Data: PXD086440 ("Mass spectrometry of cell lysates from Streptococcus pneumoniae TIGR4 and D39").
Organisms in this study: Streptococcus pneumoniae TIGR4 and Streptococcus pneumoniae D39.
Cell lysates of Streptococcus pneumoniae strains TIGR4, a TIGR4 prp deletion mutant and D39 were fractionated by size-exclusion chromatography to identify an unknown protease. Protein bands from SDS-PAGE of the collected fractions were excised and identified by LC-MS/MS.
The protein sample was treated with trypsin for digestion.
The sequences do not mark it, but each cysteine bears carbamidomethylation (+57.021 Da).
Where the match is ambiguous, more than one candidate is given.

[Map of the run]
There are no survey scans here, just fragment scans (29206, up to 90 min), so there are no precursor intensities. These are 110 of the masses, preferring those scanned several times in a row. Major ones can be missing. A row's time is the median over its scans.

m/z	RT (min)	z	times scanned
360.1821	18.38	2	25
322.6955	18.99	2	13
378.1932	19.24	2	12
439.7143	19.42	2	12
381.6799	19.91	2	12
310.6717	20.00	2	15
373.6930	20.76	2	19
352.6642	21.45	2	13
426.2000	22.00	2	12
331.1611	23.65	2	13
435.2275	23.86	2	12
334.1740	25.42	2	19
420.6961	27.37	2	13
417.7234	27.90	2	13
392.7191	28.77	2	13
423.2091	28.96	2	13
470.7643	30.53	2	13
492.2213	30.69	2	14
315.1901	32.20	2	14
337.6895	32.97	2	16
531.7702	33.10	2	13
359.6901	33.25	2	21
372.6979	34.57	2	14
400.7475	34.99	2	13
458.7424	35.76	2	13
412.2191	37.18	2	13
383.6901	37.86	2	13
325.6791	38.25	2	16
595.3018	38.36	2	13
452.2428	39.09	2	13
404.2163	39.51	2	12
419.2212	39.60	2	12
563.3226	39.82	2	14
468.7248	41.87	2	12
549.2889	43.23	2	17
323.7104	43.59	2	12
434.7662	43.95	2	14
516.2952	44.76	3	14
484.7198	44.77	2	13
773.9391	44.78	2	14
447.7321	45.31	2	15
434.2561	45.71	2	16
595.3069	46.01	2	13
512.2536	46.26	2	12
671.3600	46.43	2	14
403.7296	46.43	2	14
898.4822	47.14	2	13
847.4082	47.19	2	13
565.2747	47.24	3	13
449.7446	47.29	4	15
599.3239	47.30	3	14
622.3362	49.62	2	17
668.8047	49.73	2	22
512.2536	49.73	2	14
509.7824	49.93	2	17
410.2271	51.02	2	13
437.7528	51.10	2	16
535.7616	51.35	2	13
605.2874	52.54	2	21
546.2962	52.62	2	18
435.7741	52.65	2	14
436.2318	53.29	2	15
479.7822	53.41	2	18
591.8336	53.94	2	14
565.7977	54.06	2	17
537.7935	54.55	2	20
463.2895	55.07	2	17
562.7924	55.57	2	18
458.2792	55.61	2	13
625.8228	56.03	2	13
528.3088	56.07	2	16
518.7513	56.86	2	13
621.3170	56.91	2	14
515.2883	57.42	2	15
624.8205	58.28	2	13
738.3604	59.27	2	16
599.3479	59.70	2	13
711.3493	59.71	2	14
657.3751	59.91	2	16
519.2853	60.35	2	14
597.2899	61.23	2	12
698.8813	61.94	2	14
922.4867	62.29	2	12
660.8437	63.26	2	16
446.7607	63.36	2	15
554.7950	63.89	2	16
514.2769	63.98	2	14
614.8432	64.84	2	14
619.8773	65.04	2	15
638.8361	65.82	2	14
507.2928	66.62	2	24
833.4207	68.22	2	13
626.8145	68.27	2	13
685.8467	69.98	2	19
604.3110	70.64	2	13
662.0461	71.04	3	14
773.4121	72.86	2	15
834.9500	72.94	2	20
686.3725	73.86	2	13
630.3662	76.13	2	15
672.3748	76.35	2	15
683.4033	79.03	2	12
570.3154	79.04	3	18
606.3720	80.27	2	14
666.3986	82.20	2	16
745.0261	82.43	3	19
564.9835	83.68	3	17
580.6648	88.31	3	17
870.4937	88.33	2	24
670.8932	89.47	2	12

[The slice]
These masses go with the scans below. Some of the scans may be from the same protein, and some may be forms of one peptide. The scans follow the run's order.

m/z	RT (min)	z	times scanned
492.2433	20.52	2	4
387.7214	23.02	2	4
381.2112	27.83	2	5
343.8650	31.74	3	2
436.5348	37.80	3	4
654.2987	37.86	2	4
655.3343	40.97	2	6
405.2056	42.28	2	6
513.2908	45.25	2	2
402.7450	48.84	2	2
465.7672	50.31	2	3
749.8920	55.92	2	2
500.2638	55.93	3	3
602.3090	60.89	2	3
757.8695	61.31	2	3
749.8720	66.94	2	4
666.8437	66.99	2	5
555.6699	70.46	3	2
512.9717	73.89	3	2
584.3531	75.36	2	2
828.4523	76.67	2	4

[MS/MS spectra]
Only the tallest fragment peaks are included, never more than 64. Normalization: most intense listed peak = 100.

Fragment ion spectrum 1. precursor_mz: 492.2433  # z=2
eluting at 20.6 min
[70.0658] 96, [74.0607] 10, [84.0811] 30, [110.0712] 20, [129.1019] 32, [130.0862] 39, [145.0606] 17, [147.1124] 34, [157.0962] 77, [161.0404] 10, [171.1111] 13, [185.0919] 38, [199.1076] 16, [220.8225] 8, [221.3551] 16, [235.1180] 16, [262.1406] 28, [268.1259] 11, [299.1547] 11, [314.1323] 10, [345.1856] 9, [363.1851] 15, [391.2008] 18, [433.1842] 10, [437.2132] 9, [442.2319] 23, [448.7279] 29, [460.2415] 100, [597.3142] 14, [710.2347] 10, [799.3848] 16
Shortlist: {"SPTTHPTDK": "99%"}
Peaks accounted for: y1 (147.1124) | y2 (262.1406) | y3 (363.1851) | y4 (460.2415) | y5++ (299.1547) | y7 (799.3848) | y8++ (448.7279) | b2 (185.0919) | y1-H2O (129.1019) | y1-NH3 (130.0862) | y4-H2O (442.2319) | y7-H2O++ (391.2008) | b3-H2O (268.1259) | a2 (157.0962) | int. PT-CO (171.1111) | int. PT (199.1076) | int. HP (235.1180) | int. PTD (314.1323) | int. PTTH (437.2132) | imm. P (70.0658) | imm. T (74.0607) | imm. K-NH3 (84.0811) | imm. H (110.0712)

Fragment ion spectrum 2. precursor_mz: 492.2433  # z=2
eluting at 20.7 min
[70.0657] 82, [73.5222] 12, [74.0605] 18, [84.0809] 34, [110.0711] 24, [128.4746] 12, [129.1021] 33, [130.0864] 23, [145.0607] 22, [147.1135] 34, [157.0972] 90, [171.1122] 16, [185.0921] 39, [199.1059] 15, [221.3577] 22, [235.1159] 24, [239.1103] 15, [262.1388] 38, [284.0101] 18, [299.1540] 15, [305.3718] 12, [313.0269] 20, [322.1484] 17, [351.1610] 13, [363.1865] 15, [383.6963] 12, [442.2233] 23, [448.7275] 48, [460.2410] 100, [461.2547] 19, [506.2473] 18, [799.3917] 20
The same precursor as scan 1 and at about the same time. Recurring here: that scan's b2, y1, y2, y3, y4, y5++, y7 and y8++.
Shortlist: {"SPTTHPTDK": "99%"}
Peaks accounted for: y1 (147.1135) | y2 (262.1388) | y3 (363.1865) | y4 (460.2410) | y5++ (299.1540) | y7 (799.3917) | y8++ (448.7275) | b2 (185.0921) | y1-H2O (129.1021) | y1-NH3 (130.0864) | y4-H2O (442.2233) | a2 (157.0972) | int. PT-CO (171.1122) | int. PT (199.1059) | imm. P (70.0657) | imm. T (74.0605) | imm. K-NH3 (84.0809) | imm. H (110.0711)

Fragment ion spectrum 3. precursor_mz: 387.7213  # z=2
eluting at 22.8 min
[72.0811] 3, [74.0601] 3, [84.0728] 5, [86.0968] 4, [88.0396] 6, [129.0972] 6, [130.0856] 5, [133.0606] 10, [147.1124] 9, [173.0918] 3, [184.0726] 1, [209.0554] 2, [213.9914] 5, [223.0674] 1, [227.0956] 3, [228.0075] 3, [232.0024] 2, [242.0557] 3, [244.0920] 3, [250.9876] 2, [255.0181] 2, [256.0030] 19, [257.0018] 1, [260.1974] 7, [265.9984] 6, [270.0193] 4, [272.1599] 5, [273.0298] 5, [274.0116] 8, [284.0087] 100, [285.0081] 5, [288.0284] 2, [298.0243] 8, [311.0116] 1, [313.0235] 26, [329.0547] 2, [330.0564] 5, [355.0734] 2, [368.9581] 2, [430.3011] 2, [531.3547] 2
Shortlist: {"DQTAVIK": "90%"}
Peaks accounted for: y1 (147.1124) | y2 (260.1974) | y4 (430.3011) | b2 (244.0920) | y1-NH3 (130.0856) | a1 (88.0396) | imm. V (72.0811) | imm. T (74.0601) | imm. L/I (86.0968)

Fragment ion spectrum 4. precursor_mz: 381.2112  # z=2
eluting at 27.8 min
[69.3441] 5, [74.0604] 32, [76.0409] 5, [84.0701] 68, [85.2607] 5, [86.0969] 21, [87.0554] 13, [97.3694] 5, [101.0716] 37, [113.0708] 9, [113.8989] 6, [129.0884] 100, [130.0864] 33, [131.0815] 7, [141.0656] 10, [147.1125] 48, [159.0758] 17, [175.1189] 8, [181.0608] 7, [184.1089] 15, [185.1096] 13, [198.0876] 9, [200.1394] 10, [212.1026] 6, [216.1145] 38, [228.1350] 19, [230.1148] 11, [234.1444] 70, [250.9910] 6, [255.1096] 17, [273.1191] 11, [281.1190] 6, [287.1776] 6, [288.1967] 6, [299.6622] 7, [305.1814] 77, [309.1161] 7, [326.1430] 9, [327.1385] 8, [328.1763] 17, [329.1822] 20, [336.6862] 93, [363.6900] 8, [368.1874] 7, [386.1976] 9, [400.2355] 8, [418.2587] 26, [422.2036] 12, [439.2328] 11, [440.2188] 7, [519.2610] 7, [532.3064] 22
Shortlist: {"AGTNLASK": "98%"}
Peaks accounted for: y1 (147.1125) | y2 (234.1444) | y3 (305.1814) | y5 (532.3064) | b3 (230.1148) | y1-NH3 (130.0864) | y7-H2O++ (336.6862) | b3-H2O (212.1026) | b4-H2O (326.1430) | b5-H2O (439.2328) | a2 (101.0716) | int. GT-CO (131.0815) | int. GT-H2O (141.0656) | int. GT (159.0758) | int. NL-CO (200.1394) | int. NL (228.1350) | int. GTN-H2O (255.1096) | int. GTN (273.1191) | int. TNL (329.1822) | imm. T (74.0604) | imm. L/I (86.0969) | imm. N (87.0554)

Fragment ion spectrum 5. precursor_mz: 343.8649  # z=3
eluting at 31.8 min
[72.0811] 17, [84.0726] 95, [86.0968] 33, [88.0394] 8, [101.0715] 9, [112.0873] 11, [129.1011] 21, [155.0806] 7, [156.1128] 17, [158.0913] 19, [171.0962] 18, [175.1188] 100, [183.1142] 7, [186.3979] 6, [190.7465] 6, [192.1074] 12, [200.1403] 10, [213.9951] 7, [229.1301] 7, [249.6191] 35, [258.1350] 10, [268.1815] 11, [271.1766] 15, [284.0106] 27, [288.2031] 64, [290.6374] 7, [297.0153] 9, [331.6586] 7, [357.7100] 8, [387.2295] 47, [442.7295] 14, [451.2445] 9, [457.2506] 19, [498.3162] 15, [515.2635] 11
Shortlist: {"KRDDQVLR": "99%"}
Peaks accounted for: y1 (175.1188) | y2 (288.2031) | y7++ (451.2445) | b4 (515.2635) | b4++ (258.1350) | y1-NH3 (158.0913) | y2-NH3 (271.1766) | y7-NH3++ (442.7295) | b2-NH3 (268.1815) | b3-NH3++ (192.1074) | b4-NH3++ (249.6191) | imm. V (72.0811) | imm. L/I (86.0968) | imm. D (88.0394) | imm. Q (101.0715) | imm. R-NH3 (112.0873)

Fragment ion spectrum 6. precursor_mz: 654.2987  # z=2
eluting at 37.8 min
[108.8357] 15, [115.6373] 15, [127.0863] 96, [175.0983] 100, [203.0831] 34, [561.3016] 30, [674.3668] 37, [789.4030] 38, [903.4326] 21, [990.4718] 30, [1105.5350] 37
Shortlist: {"AMDSNDIEKER": "90%"}
Peaks accounted for: y4 (561.3016) | y6 (789.4030) | y8 (990.4718) | b2 (203.0831)

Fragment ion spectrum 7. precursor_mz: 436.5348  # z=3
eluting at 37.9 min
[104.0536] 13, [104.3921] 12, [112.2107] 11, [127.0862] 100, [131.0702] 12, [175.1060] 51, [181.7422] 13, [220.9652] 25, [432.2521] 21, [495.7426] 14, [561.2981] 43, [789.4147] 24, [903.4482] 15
Shortlist: {"AMDSNDIEKER": "99%"}
Peaks accounted for: y3 (432.2521) | y4 (561.2981) | y6 (789.4147) | y7 (903.4482) | y8++ (495.7426) | imm. M (104.0536)

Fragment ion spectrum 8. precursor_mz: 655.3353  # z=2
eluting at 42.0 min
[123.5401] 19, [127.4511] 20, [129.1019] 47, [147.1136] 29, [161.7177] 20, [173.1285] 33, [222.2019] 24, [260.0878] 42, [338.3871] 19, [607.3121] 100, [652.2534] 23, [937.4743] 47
Shortlist: {"GDSITTKPYAEK": "90%"}
Peaks accounted for: y1 (147.1136) | y5 (607.3121) | b3 (260.0878) | y1-H2O (129.1019)

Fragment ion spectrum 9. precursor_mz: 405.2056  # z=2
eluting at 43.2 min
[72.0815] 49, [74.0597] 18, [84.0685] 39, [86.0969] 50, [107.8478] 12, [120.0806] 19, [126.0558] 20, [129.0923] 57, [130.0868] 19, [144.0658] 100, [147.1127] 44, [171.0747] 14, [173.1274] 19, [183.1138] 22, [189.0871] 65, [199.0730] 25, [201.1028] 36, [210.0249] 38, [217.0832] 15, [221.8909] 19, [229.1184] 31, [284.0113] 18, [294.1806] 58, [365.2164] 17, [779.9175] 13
Shortlist: {"DTVEAFK": "90%"}
Peaks accounted for: y1 (147.1127) | y2 (294.1806) | y3 (365.2164) | b2 (217.0832) | y1-NH3 (130.0868) | b2-H2O (199.0730) | a2 (189.0871) | imm. V (72.0815) | imm. T (74.0597) | imm. F (120.0806)

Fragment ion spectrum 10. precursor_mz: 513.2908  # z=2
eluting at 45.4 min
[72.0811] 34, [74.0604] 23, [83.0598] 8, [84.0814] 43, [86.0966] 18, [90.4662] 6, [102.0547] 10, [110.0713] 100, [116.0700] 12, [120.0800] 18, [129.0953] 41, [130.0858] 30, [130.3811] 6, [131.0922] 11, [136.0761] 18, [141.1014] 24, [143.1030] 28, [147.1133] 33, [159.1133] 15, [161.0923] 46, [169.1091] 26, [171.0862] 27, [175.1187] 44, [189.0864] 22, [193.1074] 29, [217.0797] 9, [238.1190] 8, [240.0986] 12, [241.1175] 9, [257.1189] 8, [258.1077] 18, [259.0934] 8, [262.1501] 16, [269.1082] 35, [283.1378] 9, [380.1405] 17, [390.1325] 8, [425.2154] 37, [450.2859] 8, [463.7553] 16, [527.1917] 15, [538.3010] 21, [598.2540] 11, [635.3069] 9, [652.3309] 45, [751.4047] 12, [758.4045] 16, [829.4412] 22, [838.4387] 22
Shortlist: not identified

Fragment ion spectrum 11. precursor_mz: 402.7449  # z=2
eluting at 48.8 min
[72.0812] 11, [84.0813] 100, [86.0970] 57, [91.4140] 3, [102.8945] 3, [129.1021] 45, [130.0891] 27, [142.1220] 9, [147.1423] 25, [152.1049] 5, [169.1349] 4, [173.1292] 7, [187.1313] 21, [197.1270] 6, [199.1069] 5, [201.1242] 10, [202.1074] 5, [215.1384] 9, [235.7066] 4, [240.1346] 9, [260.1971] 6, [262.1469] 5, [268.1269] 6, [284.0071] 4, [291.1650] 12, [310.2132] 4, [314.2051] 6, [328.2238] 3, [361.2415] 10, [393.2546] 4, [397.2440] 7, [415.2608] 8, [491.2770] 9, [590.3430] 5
Shortlist: {"LTVSIGSK": "90%"}
Peaks accounted for: y3 (291.1650) | y5 (491.2770) | y6 (590.3430) | b2 (215.1384) | b3 (314.2051) | y1-H2O (129.1021) | b2-H2O (197.1270) | imm. V (72.0812) | imm. K-NH3 (84.0813) | imm. L/I (86.0970)

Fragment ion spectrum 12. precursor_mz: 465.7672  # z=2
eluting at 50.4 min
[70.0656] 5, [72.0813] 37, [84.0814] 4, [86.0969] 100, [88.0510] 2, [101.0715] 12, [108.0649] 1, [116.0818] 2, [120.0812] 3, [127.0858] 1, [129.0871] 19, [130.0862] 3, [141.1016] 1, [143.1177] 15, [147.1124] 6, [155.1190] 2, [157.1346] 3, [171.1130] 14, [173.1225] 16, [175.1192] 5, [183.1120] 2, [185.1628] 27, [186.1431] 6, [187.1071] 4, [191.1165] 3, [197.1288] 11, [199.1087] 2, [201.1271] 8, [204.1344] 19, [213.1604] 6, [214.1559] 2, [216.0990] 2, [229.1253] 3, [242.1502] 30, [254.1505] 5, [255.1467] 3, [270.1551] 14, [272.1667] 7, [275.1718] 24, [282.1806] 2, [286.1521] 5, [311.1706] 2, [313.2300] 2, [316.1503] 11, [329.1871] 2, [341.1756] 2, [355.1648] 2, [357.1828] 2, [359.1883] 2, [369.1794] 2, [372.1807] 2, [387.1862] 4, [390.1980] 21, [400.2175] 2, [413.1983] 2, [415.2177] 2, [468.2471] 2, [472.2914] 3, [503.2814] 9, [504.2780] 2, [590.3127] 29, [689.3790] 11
Shortlist: {"GALVSIDAGK": "99%"}
Peaks accounted for: y1 (147.1124) | y2 (204.1344) | y3 (275.1718) | y4 (390.1980) | y5 (503.2814) | y6 (590.3127) | y7 (689.3790) | b3 (242.1502) | y1-NH3 (130.0862) | y2-NH3 (187.1071) | a2 (101.0715) | a3 (214.1559) | int. LV-CO (185.1628) | int. LV (213.1604) | int. SID (316.1503) | int. SIDA (387.1862) | int. VSID (415.2177) | imm. V (72.0813) | imm. K-NH3 (84.0814) | imm. L/I (86.0969)

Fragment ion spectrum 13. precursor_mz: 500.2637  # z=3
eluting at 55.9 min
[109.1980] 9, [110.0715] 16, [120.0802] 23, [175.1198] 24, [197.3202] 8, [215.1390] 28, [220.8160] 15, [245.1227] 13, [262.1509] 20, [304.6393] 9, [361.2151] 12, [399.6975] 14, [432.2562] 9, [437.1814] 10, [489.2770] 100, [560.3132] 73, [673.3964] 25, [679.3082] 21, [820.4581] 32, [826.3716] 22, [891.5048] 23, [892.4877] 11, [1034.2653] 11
Shortlist: {"LENNHAFLAGAVSR": "99%"}
Peaks accounted for: y1 (175.1198) | y2 (262.1509) | y3 (361.2151) | y4 (432.2562) | y5 (489.2770) | y6 (560.3132) | y7 (673.3964) | y8 (820.4581) | y9 (891.5048) | b5++ (304.6393) | b6 (679.3082) | b7 (826.3716) | y2-NH3 (245.1227) | a2 (215.1390) | imm. H (110.0715) | imm. F (120.0802)

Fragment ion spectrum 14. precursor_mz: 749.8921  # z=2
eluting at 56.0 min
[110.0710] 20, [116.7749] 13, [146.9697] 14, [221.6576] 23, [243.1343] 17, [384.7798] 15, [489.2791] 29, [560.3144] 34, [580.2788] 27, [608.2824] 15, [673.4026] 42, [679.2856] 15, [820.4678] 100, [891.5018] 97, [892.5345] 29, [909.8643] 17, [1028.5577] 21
Same neutral mass as scan 13, in a different charge state and at about the same time. Recurring here: scan 13's y5, y6, y7, y8 and y9.
Shortlist: {"LENNHAFLAGAVSR": "99%"}
Peaks accounted for: y5 (489.2791) | y6 (560.3144) | y7 (673.4026) | y8 (820.4678) | y9 (891.5018) | y10 (1028.5577) | b2 (243.1343) | b5 (608.2824) | imm. H (110.0710)

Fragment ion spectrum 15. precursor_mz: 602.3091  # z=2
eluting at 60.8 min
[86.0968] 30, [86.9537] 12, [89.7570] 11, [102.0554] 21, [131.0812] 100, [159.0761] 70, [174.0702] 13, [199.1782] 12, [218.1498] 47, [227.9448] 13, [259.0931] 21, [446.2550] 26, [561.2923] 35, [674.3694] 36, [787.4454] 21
Shortlist: {"SAEELIDIDAK": "99%"}
Peaks accounted for: y2 (218.1498) | y4 (446.2550) | y5 (561.2923) | y6 (674.3694) | y7 (787.4454) | b2 (159.0761) | a2 (131.0812) | int. EE (259.0931) | imm. L/I (86.0968) | imm. E (102.0554)

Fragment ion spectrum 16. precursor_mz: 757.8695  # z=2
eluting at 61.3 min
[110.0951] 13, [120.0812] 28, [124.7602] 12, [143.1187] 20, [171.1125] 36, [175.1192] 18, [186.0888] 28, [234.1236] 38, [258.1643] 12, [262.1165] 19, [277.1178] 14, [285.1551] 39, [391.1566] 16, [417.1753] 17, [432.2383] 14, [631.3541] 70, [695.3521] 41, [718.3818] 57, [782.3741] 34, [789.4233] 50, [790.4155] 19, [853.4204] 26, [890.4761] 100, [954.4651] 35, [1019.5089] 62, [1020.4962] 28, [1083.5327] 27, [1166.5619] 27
Shortlist: {"VANFETASPLYM(ox)R": "99%"}
Peaks accounted for: y1 (175.1192) | y5 (695.3521) | y6 (782.3741) | y7 (853.4204) | y8 (954.4651) | b2 (171.1125) | b3 (285.1551) | y5-CH4SO (631.3541) | y6-CH4SO (718.3818) | y7-CH4SO (789.4233) | y8-CH4SO (890.4761) | y9-CH4SO (1019.5089) | a2 (143.1187) | imm. F (120.0812)

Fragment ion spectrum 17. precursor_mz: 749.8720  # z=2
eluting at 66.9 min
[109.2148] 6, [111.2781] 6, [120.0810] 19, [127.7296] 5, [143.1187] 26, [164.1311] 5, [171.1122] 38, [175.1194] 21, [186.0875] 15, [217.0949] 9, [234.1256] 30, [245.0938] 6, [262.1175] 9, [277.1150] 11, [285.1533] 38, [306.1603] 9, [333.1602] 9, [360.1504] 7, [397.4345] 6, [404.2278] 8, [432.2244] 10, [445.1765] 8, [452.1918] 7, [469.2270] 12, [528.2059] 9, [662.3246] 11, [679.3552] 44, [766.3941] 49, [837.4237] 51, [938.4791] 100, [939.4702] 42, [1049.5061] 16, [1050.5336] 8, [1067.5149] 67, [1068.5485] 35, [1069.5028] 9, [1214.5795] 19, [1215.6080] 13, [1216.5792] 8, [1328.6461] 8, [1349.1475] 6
Relative to scan 16, the neutral mass is about 16.00 Da lighter. Shared peaks include that scan's b2, b3 and y1. Moved by the same mass: that scan's y5 to 679.3552, y6 to 766.3941, y7 to 837.4237, y8 to 938.4791.
Shortlist: {"VANFETASPLYMR": "99%"}
Peaks accounted for: y1 (175.1194) | y2 (306.1603) | y3 (469.2270) | y5 (679.3552) | y6 (766.3941) | y7 (837.4237) | y8 (938.4791) | y9 (1067.5149) | y10 (1214.5795) | y11 (1328.6461) | b2 (171.1122) | b3 (285.1533) | b4 (432.2244) | b6 (662.3246) | y3-NH3 (452.1918) | y9-H2O (1049.5061) | a2 (143.1187) | a4 (404.2278) | int. AN (186.0875) | int. NF-CO (234.1256) | int. NF (262.1175) | imm. F (120.0810)

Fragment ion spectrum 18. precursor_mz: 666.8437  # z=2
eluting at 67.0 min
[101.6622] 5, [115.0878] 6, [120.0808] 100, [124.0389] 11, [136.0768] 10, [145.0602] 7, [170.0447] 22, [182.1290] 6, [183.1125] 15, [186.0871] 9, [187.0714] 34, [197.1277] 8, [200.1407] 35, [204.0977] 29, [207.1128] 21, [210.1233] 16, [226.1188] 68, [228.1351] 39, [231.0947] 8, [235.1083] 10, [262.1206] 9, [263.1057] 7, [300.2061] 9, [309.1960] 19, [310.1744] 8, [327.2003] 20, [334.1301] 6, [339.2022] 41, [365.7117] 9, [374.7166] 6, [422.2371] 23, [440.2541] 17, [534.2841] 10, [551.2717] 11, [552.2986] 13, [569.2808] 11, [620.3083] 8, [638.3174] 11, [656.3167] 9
Shortlist: {"QVVPQLTESFNA": "90%"}
Peaks accounted for: y2 (204.0977) | b2 (228.1351) | b3 (327.2003) | y2-H2O (186.0871) | y2-NH3 (187.0714) | b2-H2O (210.1233) | b3-H2O (309.1960) | b3-NH3 (310.1744) | a2 (200.1407) | int. VP (197.1277) | int. SF-CO (207.1128) | int. PQ (226.1188) | int. SF (235.1083) | int. FN (262.1206) | int. PQL (339.2022) | imm. F (120.0808)

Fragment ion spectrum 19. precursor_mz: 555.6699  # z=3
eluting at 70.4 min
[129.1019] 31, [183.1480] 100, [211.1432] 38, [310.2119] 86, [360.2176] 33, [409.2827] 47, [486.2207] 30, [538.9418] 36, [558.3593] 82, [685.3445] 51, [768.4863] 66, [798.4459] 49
Shortlist: {"KALEQDLVPIVVVNK": "90%"}
Peaks accounted for: y3 (360.2176) | y5 (558.3593) | y7 (768.4863) | b6 (685.3445) | b7 (798.4459) | y1-H2O (129.1019) | int. PI-CO (183.1480) | int. PI (211.1432) | int. LVP (310.2119)

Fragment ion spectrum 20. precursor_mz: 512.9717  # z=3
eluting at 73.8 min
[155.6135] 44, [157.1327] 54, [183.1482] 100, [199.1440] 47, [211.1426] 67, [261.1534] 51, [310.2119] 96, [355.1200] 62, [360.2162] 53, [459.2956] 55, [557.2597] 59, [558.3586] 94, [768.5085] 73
Shortlist: {"ALEQDLVPIVVVNK": "90%"}
Peaks accounted for: y2 (261.1534) | y4 (459.2956) | y5 (558.3586) | y7 (768.5085) | b5 (557.2597) | a2 (157.1327) | int. VV (199.1440) | int. LVP (310.2119)

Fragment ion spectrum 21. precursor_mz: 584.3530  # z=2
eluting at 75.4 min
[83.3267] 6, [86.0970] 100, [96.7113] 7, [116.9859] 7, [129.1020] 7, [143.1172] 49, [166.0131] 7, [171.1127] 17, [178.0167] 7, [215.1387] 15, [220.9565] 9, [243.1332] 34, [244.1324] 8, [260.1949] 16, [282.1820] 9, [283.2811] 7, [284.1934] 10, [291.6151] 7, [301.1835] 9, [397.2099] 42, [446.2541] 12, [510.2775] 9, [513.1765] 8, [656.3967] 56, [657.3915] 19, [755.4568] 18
Shortlist: {"GIIEVPLADLK": "99%"}
Peaks accounted for: y2 (260.1949) | y4 (446.2541) | y6 (656.3967) | y7 (755.4568) | b2 (171.1127) | b3 (284.1934) | y1-H2O (129.1020) | a2 (143.1172) | int. IE-CO (215.1387) | int. IE (243.1332) | imm. L/I (86.0970)

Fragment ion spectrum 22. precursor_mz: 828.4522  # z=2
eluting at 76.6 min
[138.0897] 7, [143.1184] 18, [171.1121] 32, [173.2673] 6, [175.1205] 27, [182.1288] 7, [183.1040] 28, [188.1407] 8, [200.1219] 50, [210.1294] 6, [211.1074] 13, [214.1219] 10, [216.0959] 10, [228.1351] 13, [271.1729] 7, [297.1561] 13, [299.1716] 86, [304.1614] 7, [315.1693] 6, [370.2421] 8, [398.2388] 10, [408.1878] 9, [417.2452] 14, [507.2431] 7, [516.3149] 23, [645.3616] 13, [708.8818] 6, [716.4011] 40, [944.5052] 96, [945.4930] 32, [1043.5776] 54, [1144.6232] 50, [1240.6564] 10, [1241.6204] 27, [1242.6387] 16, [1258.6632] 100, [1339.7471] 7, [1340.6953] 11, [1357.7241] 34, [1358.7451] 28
Shortlist: {"VAQVNTVDIAEVLER": "99%"}
Peaks accounted for: y1 (175.1205) | y2 (304.1614) | y3 (417.2452) | y4 (516.3149) | y5 (645.3616) | y6 (716.4011) | y8 (944.5052) | y9 (1043.5776) | y10 (1144.6232) | y11 (1258.6632) | y12 (1357.7241) | b2 (171.1121) | b3 (299.1716) | b4 (398.2388) | y11-H2O (1240.6564) | y11-NH3 (1241.6204) | y12-NH3 (1340.6953) | a2 (143.1184) | a3 (271.1729) | a4 (370.2421) | int. NT (216.0959) | int. QV (228.1351) | int. VNT-H2O (297.1561) | int. VNT (315.1693)

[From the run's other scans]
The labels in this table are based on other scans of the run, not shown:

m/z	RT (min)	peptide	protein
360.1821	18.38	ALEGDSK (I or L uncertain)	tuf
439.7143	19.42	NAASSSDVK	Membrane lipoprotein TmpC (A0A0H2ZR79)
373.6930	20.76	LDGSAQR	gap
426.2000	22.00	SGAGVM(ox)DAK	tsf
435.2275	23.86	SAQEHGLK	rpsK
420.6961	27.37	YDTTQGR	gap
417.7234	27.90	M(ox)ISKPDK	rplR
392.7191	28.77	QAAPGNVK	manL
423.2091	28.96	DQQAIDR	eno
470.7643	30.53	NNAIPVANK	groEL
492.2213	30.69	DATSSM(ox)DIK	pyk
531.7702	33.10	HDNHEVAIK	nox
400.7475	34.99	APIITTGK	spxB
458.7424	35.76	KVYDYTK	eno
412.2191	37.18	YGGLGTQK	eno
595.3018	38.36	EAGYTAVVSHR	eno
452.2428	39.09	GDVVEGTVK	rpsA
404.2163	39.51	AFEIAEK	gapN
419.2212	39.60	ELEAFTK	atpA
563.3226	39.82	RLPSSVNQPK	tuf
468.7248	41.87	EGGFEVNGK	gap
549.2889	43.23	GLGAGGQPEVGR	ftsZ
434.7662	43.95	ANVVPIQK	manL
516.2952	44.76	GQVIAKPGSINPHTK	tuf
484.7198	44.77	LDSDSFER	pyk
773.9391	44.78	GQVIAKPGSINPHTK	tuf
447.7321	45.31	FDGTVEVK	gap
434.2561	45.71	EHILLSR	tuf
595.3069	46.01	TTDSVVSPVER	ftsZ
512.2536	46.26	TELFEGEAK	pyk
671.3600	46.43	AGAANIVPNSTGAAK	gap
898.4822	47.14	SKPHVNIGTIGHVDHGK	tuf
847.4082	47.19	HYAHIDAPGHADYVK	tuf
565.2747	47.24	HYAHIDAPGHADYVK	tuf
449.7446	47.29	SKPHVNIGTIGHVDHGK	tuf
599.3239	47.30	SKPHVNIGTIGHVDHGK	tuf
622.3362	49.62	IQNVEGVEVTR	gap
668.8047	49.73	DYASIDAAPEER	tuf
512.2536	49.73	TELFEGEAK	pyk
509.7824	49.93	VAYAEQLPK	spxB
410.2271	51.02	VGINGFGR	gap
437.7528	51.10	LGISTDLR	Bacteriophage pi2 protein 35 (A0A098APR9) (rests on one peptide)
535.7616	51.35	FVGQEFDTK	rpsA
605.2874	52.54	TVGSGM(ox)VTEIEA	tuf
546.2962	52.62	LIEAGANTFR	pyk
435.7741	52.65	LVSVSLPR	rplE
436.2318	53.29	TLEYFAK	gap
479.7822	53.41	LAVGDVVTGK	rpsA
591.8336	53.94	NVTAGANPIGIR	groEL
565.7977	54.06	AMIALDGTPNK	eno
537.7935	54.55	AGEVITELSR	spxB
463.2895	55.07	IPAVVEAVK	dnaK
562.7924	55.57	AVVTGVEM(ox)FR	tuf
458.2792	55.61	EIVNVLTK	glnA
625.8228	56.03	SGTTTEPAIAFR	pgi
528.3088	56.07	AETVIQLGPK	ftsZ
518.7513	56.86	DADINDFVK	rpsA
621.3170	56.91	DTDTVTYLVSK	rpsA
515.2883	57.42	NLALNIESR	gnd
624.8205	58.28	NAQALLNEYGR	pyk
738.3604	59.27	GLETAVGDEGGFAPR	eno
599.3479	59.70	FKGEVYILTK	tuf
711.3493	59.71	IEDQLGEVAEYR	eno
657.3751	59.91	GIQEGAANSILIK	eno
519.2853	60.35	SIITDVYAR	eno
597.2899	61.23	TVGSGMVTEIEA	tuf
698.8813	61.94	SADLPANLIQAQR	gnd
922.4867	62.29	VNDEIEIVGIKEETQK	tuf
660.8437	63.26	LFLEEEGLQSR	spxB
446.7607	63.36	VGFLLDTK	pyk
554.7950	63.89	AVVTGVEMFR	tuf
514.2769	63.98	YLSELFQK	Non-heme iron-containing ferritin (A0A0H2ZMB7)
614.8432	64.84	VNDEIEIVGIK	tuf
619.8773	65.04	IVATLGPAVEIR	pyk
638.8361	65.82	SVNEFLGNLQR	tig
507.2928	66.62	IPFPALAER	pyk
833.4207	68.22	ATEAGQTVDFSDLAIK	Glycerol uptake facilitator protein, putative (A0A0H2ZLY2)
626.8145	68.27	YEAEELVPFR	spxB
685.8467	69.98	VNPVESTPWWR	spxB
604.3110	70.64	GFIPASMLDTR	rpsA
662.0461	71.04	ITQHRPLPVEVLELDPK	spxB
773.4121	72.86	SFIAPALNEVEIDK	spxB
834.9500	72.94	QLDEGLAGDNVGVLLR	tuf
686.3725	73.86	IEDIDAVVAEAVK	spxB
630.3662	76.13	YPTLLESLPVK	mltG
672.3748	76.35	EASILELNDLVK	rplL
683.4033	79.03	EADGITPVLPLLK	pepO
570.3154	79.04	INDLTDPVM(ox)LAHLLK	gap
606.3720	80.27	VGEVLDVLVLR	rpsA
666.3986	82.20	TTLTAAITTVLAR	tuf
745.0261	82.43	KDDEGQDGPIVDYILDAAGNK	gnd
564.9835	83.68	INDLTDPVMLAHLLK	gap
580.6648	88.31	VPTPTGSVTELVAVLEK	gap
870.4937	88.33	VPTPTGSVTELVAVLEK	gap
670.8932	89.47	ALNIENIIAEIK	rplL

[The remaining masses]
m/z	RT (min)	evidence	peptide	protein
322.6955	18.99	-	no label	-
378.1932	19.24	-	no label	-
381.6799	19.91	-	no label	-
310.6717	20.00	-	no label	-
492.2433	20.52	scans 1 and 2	SPTTHPTDK	ppaC
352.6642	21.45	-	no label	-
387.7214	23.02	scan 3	DQTAVIK	bipA
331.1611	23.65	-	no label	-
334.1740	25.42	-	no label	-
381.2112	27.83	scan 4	AGTNLASK	ppaC
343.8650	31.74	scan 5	KRDDQVLR	galK
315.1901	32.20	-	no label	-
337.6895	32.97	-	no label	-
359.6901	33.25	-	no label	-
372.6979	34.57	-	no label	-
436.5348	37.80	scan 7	AMDSNDIEKER	bipA
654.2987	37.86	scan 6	AMDSNDIEKER	bipA
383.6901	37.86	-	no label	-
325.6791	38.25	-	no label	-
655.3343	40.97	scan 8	GDSITTKPYAEK	Glycosyl transferase, family 2 (A0A0H2UQP1)
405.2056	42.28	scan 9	DTVEAFK	galK
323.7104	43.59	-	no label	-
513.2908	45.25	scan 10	no label	-
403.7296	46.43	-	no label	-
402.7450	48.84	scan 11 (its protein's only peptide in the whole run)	LTVSIGSK	Membrane protein putative (A0A0H2ZPA5) (rests on one peptide)
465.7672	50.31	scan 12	GALVSIDAGK	bipA
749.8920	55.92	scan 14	LENNHAFLAGAVSR	ppaC
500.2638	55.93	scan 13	LENNHAFLAGAVSR	ppaC
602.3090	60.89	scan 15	SAEELIDIDAK	ppaC
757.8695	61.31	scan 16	VANFETASPLYM(ox)R	ppaC
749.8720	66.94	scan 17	VANFETASPLYMR	ppaC
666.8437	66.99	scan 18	QVVPQLTESFNA	ppaC
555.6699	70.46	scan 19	KALEQDLVPIVVVNK	bipA
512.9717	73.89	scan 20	ALEQDLVPIVVVNK	bipA
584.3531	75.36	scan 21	GIIEVPLADLK	galK
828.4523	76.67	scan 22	VAQVNTVDIAEVLER	ppaC

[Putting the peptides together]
- Scans 1, 2, 4, 13, 14, 15, 16, 17, 18 and 22: 7 peptides of Probable manganese-dependent inorganic pyrophosphatase (ppaC, Q04JL5). These scans cover residues 102-114, 157-165, 189-207, 218-232, 284-297 and 300-311 of its 311 residues.
- Scans 3, 6, 7, 12, 19 and 20: 5 peptides of Large ribosomal subunit assembly factor BipA (bipA, A0A0H2ZQ39). These scans cover residues 45-55, 118-132, 491-500 and 557-563 of its 613 residues.
- Scans 5, 9 and 21: 3 peptides of Galactokinase (galK, Q97NZ6). These scans cover residues 61-68, 78-88 and 356-362 of its 392 residues.